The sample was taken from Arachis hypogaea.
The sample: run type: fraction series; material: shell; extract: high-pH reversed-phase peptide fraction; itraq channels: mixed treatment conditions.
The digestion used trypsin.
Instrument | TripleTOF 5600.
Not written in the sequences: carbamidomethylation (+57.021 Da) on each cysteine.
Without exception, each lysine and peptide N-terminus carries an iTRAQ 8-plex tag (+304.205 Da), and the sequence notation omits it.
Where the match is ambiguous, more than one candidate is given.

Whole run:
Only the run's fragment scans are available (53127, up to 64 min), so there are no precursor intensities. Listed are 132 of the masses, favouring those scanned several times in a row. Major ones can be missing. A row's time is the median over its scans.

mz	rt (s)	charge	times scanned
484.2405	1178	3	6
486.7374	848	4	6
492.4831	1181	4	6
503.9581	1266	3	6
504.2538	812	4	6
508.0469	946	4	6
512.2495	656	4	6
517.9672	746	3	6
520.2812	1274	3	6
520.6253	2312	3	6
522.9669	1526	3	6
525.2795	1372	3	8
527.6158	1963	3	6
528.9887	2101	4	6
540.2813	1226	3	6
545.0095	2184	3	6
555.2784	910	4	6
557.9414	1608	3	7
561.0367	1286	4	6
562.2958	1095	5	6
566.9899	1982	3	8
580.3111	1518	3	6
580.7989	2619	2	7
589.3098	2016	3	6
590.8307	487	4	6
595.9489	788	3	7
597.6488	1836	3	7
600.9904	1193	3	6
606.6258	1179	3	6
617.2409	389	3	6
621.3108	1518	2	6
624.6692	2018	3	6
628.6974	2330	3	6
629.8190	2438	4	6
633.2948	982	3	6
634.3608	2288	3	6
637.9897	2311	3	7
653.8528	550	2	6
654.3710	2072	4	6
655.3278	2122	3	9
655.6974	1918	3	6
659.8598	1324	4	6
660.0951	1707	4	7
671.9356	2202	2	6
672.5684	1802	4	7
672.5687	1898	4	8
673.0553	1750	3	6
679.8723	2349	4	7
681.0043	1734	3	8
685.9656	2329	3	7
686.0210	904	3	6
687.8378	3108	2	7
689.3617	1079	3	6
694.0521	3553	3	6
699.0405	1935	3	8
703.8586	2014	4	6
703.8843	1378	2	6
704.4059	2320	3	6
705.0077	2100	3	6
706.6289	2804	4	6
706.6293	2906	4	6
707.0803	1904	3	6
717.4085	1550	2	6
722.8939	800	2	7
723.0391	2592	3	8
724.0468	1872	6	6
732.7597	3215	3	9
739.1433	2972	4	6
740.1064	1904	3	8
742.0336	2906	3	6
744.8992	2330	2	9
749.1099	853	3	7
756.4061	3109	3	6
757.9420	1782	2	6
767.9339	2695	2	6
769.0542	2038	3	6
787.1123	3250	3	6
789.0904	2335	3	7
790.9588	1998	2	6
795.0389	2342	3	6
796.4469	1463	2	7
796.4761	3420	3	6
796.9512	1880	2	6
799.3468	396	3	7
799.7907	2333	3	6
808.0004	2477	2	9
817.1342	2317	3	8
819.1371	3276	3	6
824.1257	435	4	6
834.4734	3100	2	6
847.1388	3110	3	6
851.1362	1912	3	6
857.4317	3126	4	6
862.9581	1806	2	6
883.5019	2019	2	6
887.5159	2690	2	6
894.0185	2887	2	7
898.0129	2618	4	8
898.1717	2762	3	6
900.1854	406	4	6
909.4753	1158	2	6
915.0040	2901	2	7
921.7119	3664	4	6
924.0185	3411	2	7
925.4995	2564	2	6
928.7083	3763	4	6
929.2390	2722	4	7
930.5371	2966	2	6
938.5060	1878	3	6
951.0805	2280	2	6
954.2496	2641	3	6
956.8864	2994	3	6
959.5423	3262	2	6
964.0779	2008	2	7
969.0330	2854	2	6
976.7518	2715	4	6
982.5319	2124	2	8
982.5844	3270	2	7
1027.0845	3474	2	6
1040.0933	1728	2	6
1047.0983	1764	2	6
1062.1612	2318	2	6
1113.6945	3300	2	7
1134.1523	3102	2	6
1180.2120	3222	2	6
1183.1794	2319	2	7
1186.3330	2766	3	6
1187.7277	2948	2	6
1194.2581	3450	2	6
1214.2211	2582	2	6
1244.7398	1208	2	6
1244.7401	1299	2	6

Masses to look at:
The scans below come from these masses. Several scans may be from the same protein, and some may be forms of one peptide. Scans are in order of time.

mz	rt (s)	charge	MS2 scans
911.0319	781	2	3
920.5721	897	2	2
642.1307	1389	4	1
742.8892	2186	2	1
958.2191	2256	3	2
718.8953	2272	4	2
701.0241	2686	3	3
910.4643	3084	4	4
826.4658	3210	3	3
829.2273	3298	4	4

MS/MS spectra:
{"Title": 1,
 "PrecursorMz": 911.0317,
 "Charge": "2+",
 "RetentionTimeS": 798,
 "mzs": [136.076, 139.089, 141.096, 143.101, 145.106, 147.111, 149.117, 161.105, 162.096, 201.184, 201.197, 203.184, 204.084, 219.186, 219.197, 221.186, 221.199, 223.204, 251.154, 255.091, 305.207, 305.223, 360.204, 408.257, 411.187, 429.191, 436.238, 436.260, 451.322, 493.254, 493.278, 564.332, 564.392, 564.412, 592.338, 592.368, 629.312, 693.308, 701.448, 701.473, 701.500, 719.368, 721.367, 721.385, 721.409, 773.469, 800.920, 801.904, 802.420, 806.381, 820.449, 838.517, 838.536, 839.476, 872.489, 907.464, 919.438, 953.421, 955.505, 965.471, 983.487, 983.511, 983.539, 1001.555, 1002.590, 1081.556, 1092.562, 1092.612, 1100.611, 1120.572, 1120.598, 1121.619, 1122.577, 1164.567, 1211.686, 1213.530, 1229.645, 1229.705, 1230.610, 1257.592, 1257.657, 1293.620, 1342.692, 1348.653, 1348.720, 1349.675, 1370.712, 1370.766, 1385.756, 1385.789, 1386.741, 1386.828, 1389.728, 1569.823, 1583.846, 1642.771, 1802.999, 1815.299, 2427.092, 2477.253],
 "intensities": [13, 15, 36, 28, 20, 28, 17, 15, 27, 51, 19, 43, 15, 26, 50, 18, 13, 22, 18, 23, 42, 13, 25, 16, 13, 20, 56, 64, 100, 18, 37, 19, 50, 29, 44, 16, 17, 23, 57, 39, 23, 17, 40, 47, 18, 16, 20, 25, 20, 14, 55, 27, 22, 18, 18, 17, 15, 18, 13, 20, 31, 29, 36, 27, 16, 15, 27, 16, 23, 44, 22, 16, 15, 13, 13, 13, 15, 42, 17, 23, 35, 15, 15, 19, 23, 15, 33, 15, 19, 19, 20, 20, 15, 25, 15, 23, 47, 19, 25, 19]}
Suggested sequence: MGVEVYHHLK
Estimated confidence: very high
Source protein: phosphopyruvate hydratase (Ahy_B06g082926, A0A444YP26)
Peak assignments: 451.322 y(1); 564.412 y(2); 701.473 y(3); 838.517 y(4); 1229.705 y(7); 1385.789 y(9); 436.260 b(1); 493.278 b(2); 592.338 b(3); 721.385 b(4); 820.449 b(5); 983.511 b(6); 1120.572 b(7); 1257.657 b(8); 629.312 b(8)^2; 1370.712 b(9); 1211.686 y(7)-18; 408.257 a(1); 1229.645 a(8); 136.076 Y immonium

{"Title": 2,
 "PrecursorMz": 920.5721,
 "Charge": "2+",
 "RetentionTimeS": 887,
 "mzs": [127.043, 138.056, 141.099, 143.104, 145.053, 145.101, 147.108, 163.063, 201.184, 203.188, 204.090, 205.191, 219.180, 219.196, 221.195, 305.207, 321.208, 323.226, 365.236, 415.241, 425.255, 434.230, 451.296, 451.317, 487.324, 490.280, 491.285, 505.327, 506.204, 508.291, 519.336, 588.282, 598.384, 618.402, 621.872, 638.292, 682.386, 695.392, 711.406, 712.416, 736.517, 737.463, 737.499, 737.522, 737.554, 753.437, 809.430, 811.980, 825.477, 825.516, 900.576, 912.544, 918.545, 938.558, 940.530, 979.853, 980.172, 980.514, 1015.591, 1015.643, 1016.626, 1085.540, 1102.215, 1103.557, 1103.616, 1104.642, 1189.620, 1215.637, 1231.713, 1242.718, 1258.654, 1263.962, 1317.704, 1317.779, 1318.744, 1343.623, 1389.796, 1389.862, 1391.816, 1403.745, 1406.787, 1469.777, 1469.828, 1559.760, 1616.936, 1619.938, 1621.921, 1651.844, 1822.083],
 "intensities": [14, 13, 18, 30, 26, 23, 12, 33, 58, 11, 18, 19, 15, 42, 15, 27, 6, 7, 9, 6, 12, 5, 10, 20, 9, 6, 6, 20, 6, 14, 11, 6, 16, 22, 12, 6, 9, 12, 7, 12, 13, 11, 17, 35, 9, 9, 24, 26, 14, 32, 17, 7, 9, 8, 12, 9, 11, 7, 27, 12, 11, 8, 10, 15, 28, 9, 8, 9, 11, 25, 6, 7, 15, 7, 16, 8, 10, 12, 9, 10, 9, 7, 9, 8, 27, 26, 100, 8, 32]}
Suggested sequence: KYDLNFK
Estimated confidence: very high
Source protein: phosphopyruvate hydratase (Ahy_B06g082926, A0A444YP26)
Peak assignments: 451.317 y(1); 598.384 y(2); 712.416 y(3); 825.516 y(4); 940.530 y(5); 1103.616 y(6); 737.522 b(1); 900.576 b(2); 1015.591 b(3); 1242.718 b(5); 621.872 b(5)^2; 1389.796 b(6); 695.392 b(6)^2

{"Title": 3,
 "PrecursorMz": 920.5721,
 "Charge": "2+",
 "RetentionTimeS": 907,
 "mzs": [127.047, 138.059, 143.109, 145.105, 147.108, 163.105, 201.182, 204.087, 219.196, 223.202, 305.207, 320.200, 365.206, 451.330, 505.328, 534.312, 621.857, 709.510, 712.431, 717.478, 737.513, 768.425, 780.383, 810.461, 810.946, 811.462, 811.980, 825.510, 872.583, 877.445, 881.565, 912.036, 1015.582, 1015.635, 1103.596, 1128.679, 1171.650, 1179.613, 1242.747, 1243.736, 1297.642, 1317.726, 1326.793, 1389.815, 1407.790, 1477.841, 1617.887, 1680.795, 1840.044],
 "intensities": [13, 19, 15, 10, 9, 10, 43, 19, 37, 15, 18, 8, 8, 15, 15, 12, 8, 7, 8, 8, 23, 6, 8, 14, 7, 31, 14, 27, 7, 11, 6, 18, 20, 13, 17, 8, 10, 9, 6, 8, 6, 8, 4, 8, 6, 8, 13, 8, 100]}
Same precursor as scan 2 and at about the same time. Recurring here: scan 2's b(1), b(6), y(3), y(4) and y(6).
Suggested sequence: KYDLNFK
Estimated confidence: high
Source protein: phosphopyruvate hydratase (Ahy_B06g082926, A0A444YP26)
Peak assignments: 712.431 y(3); 825.510 y(4); 1103.596 y(6); 737.513 b(1); 1128.679 b(4); 1242.747 b(5); 621.857 b(5)^2; 1389.815 b(6); 709.510 a(1); 872.583 a(2); 912.036 precursor-17^2

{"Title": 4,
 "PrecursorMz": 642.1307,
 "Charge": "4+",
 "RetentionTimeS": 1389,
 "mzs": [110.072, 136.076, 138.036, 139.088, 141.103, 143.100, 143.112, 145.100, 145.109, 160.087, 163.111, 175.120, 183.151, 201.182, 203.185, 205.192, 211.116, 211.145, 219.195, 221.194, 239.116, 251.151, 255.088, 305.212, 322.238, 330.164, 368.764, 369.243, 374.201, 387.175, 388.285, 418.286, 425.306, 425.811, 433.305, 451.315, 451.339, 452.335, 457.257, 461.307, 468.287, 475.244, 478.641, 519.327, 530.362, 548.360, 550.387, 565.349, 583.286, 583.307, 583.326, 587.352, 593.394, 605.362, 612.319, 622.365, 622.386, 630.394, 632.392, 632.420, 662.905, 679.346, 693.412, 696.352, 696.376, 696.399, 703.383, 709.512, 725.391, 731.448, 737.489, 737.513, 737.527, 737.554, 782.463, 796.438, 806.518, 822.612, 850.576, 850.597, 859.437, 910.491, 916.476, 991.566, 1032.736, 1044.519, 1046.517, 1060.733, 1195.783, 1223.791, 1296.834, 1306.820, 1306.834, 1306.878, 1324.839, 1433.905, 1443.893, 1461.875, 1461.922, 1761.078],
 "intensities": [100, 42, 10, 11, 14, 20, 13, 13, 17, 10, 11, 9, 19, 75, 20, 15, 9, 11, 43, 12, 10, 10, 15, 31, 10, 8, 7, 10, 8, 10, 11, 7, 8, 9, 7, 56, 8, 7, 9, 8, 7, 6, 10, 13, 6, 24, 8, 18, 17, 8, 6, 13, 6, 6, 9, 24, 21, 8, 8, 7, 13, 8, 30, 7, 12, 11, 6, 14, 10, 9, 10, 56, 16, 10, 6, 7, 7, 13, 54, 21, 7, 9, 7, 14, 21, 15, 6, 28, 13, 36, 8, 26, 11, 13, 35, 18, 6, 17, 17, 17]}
Suggested sequence: KIPLYTHIANLAGNK
Estimated confidence: very high
Source protein: a variant or close relative of phosphopyruvate hydratase (Ahy_B06g082926, A0A444YP26)
Peak assignments: 451.315 y(1); 622.386 y(3); 693.412 y(4); 806.518 y(5); 991.566 y(7); 737.513 b(1); 850.597 b(2); 1060.733 b(4); 1223.791 b(5); 1324.839 b(6); 1461.922 b(7); 731.448 b(7)^2; 587.352 b(10)^3; 433.305 y(1)-18; 605.362 y(3)-17; 1306.834 b(6)-18; 1443.893 b(7)-18; 709.512 a(1); 822.612 a(2); 1032.736 a(4); 1433.905 a(7); 725.391 int PLYTHI; 110.072 H immonium; 136.076 Y immonium; 305.212 tag ion

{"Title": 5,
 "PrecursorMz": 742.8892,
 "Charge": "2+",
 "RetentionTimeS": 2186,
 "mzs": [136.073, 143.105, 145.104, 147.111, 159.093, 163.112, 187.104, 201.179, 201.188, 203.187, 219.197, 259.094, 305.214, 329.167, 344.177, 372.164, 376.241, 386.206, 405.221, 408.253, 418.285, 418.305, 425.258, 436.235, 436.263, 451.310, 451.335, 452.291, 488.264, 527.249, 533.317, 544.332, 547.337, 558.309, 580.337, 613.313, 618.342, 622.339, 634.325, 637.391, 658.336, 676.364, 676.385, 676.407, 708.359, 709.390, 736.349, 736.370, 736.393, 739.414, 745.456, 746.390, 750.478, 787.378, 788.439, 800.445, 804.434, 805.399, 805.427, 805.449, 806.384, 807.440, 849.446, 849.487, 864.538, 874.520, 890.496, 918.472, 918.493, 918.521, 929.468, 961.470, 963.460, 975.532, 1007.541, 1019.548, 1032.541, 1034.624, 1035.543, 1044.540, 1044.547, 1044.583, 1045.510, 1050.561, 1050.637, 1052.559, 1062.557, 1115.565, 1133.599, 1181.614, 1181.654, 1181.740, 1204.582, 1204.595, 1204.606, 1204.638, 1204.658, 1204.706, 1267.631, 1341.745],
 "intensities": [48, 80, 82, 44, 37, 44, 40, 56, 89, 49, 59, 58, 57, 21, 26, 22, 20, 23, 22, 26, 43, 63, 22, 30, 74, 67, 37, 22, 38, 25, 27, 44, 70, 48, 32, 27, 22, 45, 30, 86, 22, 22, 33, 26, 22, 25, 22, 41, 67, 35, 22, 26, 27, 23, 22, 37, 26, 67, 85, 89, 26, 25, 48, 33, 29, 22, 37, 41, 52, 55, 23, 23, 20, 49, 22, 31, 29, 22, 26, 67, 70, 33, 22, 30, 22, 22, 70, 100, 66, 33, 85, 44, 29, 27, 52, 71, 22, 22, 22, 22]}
Suggested sequence: IEEELGSAAVY
Estimated confidence: very high
Source protein: phosphopyruvate hydratase (Ahy_B06g082926, A0A444YP26)
Peak assignments: 547.337 b(2); 676.385 b(3); 805.427 b(4); 918.521 b(5); 975.532 b(6); 1062.557 b(7); 1133.599 b(8); 1204.638 b(9); 1044.547 b(7)-18; 136.073 Y immonium; 305.214 tag ion

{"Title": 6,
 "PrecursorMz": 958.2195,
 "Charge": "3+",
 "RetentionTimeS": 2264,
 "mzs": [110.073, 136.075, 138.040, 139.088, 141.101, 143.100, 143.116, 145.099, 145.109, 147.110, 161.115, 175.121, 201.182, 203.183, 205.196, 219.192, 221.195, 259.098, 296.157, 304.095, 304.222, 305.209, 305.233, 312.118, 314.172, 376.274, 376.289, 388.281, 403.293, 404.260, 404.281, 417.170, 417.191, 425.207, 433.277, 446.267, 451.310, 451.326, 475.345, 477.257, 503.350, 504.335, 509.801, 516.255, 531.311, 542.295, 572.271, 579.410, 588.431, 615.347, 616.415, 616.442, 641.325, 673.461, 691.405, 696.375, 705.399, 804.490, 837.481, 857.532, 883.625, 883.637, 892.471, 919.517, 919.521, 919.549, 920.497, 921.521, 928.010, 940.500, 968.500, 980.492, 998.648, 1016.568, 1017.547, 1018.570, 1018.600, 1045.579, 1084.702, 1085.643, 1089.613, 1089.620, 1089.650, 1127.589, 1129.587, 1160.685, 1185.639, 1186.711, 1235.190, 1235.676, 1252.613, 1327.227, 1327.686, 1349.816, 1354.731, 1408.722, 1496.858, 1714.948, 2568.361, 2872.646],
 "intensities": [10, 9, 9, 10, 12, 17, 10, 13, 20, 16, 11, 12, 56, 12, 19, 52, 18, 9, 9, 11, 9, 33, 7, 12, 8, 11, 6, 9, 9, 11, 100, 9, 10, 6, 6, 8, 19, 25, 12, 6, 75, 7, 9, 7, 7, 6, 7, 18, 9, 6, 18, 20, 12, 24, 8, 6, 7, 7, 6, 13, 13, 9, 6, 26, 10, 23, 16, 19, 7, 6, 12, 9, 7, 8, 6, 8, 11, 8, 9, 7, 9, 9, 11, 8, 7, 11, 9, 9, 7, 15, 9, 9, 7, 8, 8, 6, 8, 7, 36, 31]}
Suggested sequence: VVIGMDVAASEFYTSDKK
Estimated confidence: very high
Source protein: phosphopyruvate hydratase (Ahy_B06g082926, A0A444YP26)
Peak assignments: 451.326 y(1); 883.625 y(2); 998.648 y(3); 1186.711 y(5); 1496.858 y(7); 892.471 y(10)^2; 928.010 y(11)^2; 1185.639 y(16)^2; 404.281 b(1); 503.350 b(2); 616.442 b(3); 673.461 b(4); 804.490 b(5); 919.521 b(6); 1018.600 b(7); 1089.620 b(8); 1160.685 b(9); 376.289 a(1); 475.345 a(2); 588.431 a(3); 304.095 int GMD; 136.075 Y immonium

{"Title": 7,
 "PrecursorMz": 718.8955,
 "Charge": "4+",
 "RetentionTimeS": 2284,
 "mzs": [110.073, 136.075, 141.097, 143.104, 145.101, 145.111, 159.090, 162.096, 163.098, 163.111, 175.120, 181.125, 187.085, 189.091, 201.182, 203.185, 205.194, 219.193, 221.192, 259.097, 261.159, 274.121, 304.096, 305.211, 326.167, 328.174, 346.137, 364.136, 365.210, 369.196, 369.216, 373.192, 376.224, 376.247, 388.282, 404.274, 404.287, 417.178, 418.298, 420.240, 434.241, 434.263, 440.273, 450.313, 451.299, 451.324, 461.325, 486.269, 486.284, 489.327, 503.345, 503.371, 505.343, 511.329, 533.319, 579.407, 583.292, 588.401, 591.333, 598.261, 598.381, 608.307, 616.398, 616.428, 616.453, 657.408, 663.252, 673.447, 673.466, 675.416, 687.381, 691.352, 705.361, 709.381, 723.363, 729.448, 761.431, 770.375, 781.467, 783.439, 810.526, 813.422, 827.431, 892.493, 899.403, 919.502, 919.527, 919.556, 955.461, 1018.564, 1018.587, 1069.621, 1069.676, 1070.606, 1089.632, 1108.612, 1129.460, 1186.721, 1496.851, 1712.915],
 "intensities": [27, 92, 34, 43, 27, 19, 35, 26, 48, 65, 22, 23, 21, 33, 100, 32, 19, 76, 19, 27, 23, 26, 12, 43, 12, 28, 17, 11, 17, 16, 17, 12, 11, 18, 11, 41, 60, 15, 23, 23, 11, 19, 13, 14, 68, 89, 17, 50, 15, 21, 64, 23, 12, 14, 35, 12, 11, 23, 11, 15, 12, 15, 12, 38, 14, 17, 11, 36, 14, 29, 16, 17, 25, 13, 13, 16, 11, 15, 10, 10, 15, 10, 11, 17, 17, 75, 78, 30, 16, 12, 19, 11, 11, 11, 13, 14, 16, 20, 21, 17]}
The same neutral mass as scan 6, at another charge and at about the same time. Shared peaks include that scan's b(3), b(4), b(6), b(7), b(8), y(1), y(5) and y(7).
Suggested sequence: VVIGMDVAASEFYTSDKK
Estimated confidence: very high
Source protein: phosphopyruvate hydratase (Ahy_B06g082926, A0A444YP26)
Peak assignments: 451.324 y(1); 1186.721 y(5); 1496.851 y(7); 1712.915 y(9); 892.493 y(10)^2; 404.287 b(1); 503.345 b(2); 616.428 b(3); 673.447 b(4); 919.527 b(6); 1018.587 b(7); 1089.632 b(8); 919.502 y(11)-17^2; 304.096 int GMD; 417.178 int IGMD; 136.075 Y immonium; 305.211 tag ion

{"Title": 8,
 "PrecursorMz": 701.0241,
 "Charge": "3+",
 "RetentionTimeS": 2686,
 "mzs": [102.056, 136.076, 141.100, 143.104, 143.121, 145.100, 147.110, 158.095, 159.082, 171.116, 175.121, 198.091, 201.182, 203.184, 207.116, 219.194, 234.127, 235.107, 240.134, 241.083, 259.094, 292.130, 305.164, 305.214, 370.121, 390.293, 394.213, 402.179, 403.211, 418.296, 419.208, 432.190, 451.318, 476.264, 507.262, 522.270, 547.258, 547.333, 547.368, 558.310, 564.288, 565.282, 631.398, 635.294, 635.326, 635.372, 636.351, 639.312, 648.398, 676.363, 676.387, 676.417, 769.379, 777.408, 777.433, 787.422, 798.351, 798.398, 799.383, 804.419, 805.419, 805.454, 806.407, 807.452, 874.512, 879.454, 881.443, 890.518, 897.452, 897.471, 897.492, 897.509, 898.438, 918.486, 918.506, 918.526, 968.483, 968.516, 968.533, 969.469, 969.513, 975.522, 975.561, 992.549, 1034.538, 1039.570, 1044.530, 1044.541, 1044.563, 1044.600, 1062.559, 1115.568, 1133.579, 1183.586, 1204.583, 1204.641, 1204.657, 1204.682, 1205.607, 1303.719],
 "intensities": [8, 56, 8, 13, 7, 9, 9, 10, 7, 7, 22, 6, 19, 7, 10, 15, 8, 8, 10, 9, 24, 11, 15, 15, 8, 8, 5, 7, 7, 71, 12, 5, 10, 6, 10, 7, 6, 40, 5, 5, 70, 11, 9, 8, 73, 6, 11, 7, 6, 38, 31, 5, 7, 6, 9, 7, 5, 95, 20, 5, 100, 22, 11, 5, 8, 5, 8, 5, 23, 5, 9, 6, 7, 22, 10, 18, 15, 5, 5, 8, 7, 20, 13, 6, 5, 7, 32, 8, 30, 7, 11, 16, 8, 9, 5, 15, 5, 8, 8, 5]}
Relative to scan 5, this peptide measures about 616.29 Da heavier. Shared peaks include that scan's b(2), b(3), b(4), b(5), b(6), b(7), b(8) and b(9).
Suggested sequence: IEEELGSAAVYAGANFR
Estimated confidence: very high
Source protein: phosphopyruvate hydratase (Ahy_B06g082926, A0A444YP26)
Peak assignments: 175.121 y(1); 507.262 y(4); 564.288 y(5); 635.326 y(6); 798.398 y(7); 897.452 y(8); 968.483 y(9); 1183.586 y(12); 418.296 b(1); 547.333 b(2); 676.387 b(3); 805.419 b(4); 918.506 b(5); 975.522 b(6); 1062.559 b(7); 1133.579 b(8); 1204.641 b(9); 1303.719 b(10); 158.095 y(1)-17; 305.164 y(2)-17; 419.208 y(3)-17; 547.258 y(5)-17; 769.379 y(15)-17^2; 787.422 b(4)-18; 1044.541 b(7)-18; 1115.568 b(8)-18; 648.398 a(3); 777.433 a(4); 890.518 a(5); 235.107 int YA; 241.083 int EE-18; 259.094 int EE; 292.130 int YAG; 102.056 E immonium; 136.076 Y immonium; 305.214 tag ion

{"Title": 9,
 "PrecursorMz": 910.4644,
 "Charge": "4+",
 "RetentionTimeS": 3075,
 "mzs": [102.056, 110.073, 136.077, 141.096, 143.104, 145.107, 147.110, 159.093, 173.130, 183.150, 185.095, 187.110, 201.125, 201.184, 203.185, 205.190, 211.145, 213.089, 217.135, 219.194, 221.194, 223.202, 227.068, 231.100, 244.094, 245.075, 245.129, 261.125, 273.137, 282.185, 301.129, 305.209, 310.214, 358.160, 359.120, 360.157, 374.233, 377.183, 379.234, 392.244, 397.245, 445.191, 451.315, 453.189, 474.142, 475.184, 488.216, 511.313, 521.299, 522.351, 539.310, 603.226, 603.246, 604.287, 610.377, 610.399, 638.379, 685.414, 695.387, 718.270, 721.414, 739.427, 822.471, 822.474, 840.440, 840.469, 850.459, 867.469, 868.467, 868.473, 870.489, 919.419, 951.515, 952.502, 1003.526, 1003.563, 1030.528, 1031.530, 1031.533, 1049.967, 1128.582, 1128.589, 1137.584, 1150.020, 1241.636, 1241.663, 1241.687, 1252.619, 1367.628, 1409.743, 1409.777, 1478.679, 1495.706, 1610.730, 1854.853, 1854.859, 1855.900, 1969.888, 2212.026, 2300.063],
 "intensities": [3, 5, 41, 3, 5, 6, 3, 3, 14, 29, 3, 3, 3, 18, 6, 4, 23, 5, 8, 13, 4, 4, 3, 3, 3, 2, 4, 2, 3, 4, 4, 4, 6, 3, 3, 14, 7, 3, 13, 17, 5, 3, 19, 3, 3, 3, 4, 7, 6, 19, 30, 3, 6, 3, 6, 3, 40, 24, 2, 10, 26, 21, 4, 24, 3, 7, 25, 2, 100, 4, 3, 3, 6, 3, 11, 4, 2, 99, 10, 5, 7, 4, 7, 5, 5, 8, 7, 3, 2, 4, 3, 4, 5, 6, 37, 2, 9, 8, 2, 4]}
Suggested sequence: SFVTEYPIVSIEDPFDQDDWEHYAK
Estimated confidence: very high
Source protein: phosphopyruvate hydratase (Ahy_B06g082926, A0A444YP26)
Peak assignments: 451.315 y(1); 522.351 y(2); 685.414 y(3); 822.474 y(4); 951.515 y(5); 1137.584 y(6); 1252.619 y(7); 1495.706 y(9); 1610.730 y(10); 1854.859 y(12); 1969.888 y(13); 1049.967 y(14)^2; 2212.026 y(15); 1150.020 y(16)^2; 392.244 b(1); 539.310 b(2); 638.379 b(3); 739.427 b(4); 868.473 b(5); 1031.533 b(6); 1128.589 b(7); 1241.663 b(8); 1478.679 y(9)-17; 919.419 y(12)-17^2; 521.299 b(2)-18; 721.414 b(4)-18; 850.459 b(5)-18; 511.313 a(2); 610.377 a(3); 840.469 a(5); 244.094 int DQ; 245.075 int ED; 245.129 int PF; 301.129 int HY; 310.214 int PIV; 358.160 int IED; 359.120 int DQD; 397.245 int PIVS; 445.191 int SIED; 453.189 int WEH; 474.142 int DQDD; 475.184 int DPFD; 488.216 int PFDQ; 102.056 E immonium; 110.073 H immonium; 136.077 Y immonium; 159.093 W immonium; 305.209 tag ion

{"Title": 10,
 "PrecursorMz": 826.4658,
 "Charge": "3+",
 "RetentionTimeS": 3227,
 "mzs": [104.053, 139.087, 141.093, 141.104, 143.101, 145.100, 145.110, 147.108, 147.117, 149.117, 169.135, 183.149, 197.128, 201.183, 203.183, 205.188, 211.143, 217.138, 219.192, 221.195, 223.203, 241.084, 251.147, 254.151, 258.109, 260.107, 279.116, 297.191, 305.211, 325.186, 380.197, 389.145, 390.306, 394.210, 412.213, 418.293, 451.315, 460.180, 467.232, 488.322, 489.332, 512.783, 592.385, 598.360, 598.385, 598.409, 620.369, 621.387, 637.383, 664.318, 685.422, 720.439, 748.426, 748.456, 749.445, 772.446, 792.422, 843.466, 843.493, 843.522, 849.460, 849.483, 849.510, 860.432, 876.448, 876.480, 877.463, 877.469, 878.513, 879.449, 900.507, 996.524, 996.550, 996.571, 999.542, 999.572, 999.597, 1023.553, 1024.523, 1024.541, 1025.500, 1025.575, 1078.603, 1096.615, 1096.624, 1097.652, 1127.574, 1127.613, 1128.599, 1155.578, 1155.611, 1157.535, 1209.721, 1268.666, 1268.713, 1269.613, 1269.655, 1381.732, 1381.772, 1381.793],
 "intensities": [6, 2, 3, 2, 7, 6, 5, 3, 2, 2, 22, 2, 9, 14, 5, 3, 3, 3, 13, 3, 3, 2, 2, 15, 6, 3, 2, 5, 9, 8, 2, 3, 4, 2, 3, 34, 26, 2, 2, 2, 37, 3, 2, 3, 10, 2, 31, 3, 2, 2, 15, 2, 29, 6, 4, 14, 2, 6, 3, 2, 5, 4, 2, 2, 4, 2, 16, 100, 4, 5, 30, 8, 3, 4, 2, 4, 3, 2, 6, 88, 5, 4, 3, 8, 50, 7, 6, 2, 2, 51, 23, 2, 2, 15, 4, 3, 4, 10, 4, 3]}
Suggested sequence: LAMQEFMILPVGASSFK
Estimated confidence: very high
Source protein: phosphopyruvate hydratase (Ahy_B06g082926, A0A444YP26)
Peak assignments: 451.315 y(1); 598.385 y(2); 685.422 y(3); 772.446 y(4); 843.493 y(5); 900.507 y(6); 999.572 y(7); 1096.624 y(8); 1209.721 y(9); 418.293 b(1); 489.332 b(2); 620.369 b(3); 748.426 b(4); 877.469 b(5); 1024.541 b(6); 1155.578 b(7); 1268.666 b(8); 1078.603 y(8)-18; 860.432 b(5)-17; 390.306 a(1); 592.385 a(3); 720.439 a(4); 996.550 a(6); 169.135 int PV-28; 183.149 int LP-28; 197.128 int PV; 211.143 int LP; 254.151 int PVG; 258.109 int QE; 260.107 int MQ; 279.116 int FM; 325.186 int PVGA; 389.145 int MQE; 460.180 int AMQE; 104.053 M immonium; 305.211 tag ion

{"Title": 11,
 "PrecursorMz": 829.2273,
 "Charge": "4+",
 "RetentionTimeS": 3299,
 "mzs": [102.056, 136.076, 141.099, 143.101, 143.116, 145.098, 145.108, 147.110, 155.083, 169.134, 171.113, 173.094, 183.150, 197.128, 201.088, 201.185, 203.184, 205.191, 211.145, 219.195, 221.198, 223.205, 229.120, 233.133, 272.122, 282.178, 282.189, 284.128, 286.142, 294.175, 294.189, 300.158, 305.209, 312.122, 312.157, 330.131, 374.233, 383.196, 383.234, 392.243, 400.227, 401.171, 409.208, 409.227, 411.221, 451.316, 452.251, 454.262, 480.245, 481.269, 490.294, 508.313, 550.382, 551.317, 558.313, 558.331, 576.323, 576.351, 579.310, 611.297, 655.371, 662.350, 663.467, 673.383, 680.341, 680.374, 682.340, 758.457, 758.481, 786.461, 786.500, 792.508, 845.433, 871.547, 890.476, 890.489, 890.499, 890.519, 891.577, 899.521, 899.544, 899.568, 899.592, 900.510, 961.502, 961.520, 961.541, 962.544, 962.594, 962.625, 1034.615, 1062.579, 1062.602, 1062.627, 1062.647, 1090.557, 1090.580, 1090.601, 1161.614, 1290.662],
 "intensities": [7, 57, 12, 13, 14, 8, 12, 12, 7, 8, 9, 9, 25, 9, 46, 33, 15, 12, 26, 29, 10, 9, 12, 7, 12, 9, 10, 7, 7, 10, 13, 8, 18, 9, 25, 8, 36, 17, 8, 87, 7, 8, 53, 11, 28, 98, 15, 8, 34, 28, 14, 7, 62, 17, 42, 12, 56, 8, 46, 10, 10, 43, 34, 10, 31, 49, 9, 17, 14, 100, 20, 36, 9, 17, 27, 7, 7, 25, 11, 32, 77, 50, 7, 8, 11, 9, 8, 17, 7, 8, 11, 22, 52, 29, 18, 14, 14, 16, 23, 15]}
Suggested sequence: SPSPLLYPPVDAVTPLAEAEAVELVK
Estimated confidence: high
Source protein: Proteasome subunit beta (Ahy_A02g006243, A0A445E9A2)
Peak assignments: 451.316 y(1); 550.382 y(2); 663.467 y(3); 792.508 y(4); 891.577 y(5); 392.243 b(1); 576.323 b(3); 673.383 b(4); 786.461 b(5); 899.544 b(6); 1062.602 b(7); 558.313 b(3)-18; 655.371 b(4)-18; 871.547 a(6); 1034.615 a(7); 272.122 int AEA; 282.178 int PLA; 409.208 int PPVD; 411.221 int PLAE; 480.245 int PPVDA; 508.313 int PSPLL; 579.310 int PPVDAV; 611.297 int PLAEAE; 136.076 Y immonium; 305.209 tag ion

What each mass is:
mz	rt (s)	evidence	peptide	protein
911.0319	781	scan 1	MGVEVYHHLK	phosphopyruvate hydratase (A0A444YP26)
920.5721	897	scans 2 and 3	KYDLNFK	phosphopyruvate hydratase (A0A444YP26)
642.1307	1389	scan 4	KIPLYTHIANLAGNK	a variant or close relative of phosphopyruvate hydratase (A0A444YP26)
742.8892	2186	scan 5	IEEELGSAAVY	phosphopyruvate hydratase (A0A444YP26)
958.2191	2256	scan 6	VVIGMDVAASEFYTSDKK	phosphopyruvate hydratase (A0A444YP26)
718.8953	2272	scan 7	VVIGMDVAASEFYTSDKK	phosphopyruvate hydratase (A0A444YP26)
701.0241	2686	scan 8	IEEELGSAAVYAGANFR	phosphopyruvate hydratase (A0A444YP26)
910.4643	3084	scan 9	SFVTEYPIVSIEDPFDQDDWEHYAK	phosphopyruvate hydratase (A0A444YP26)
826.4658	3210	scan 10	LAMQEFMILPVGASSFK	phosphopyruvate hydratase (A0A444YP26)
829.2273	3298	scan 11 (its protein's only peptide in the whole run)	SPSPLLYPPVDAVTPLAEAEAVELVK	Proteasome subunit beta (A0A445E9A2) (rests on one peptide)

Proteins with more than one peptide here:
- Scans 1, 2, 3, 4, 5, 6, 7, 8, 9 and 10: 8 peptides of phosphopyruvate hydratase (Ahy_B06g082926, A0A444YP26) or of its close relatives.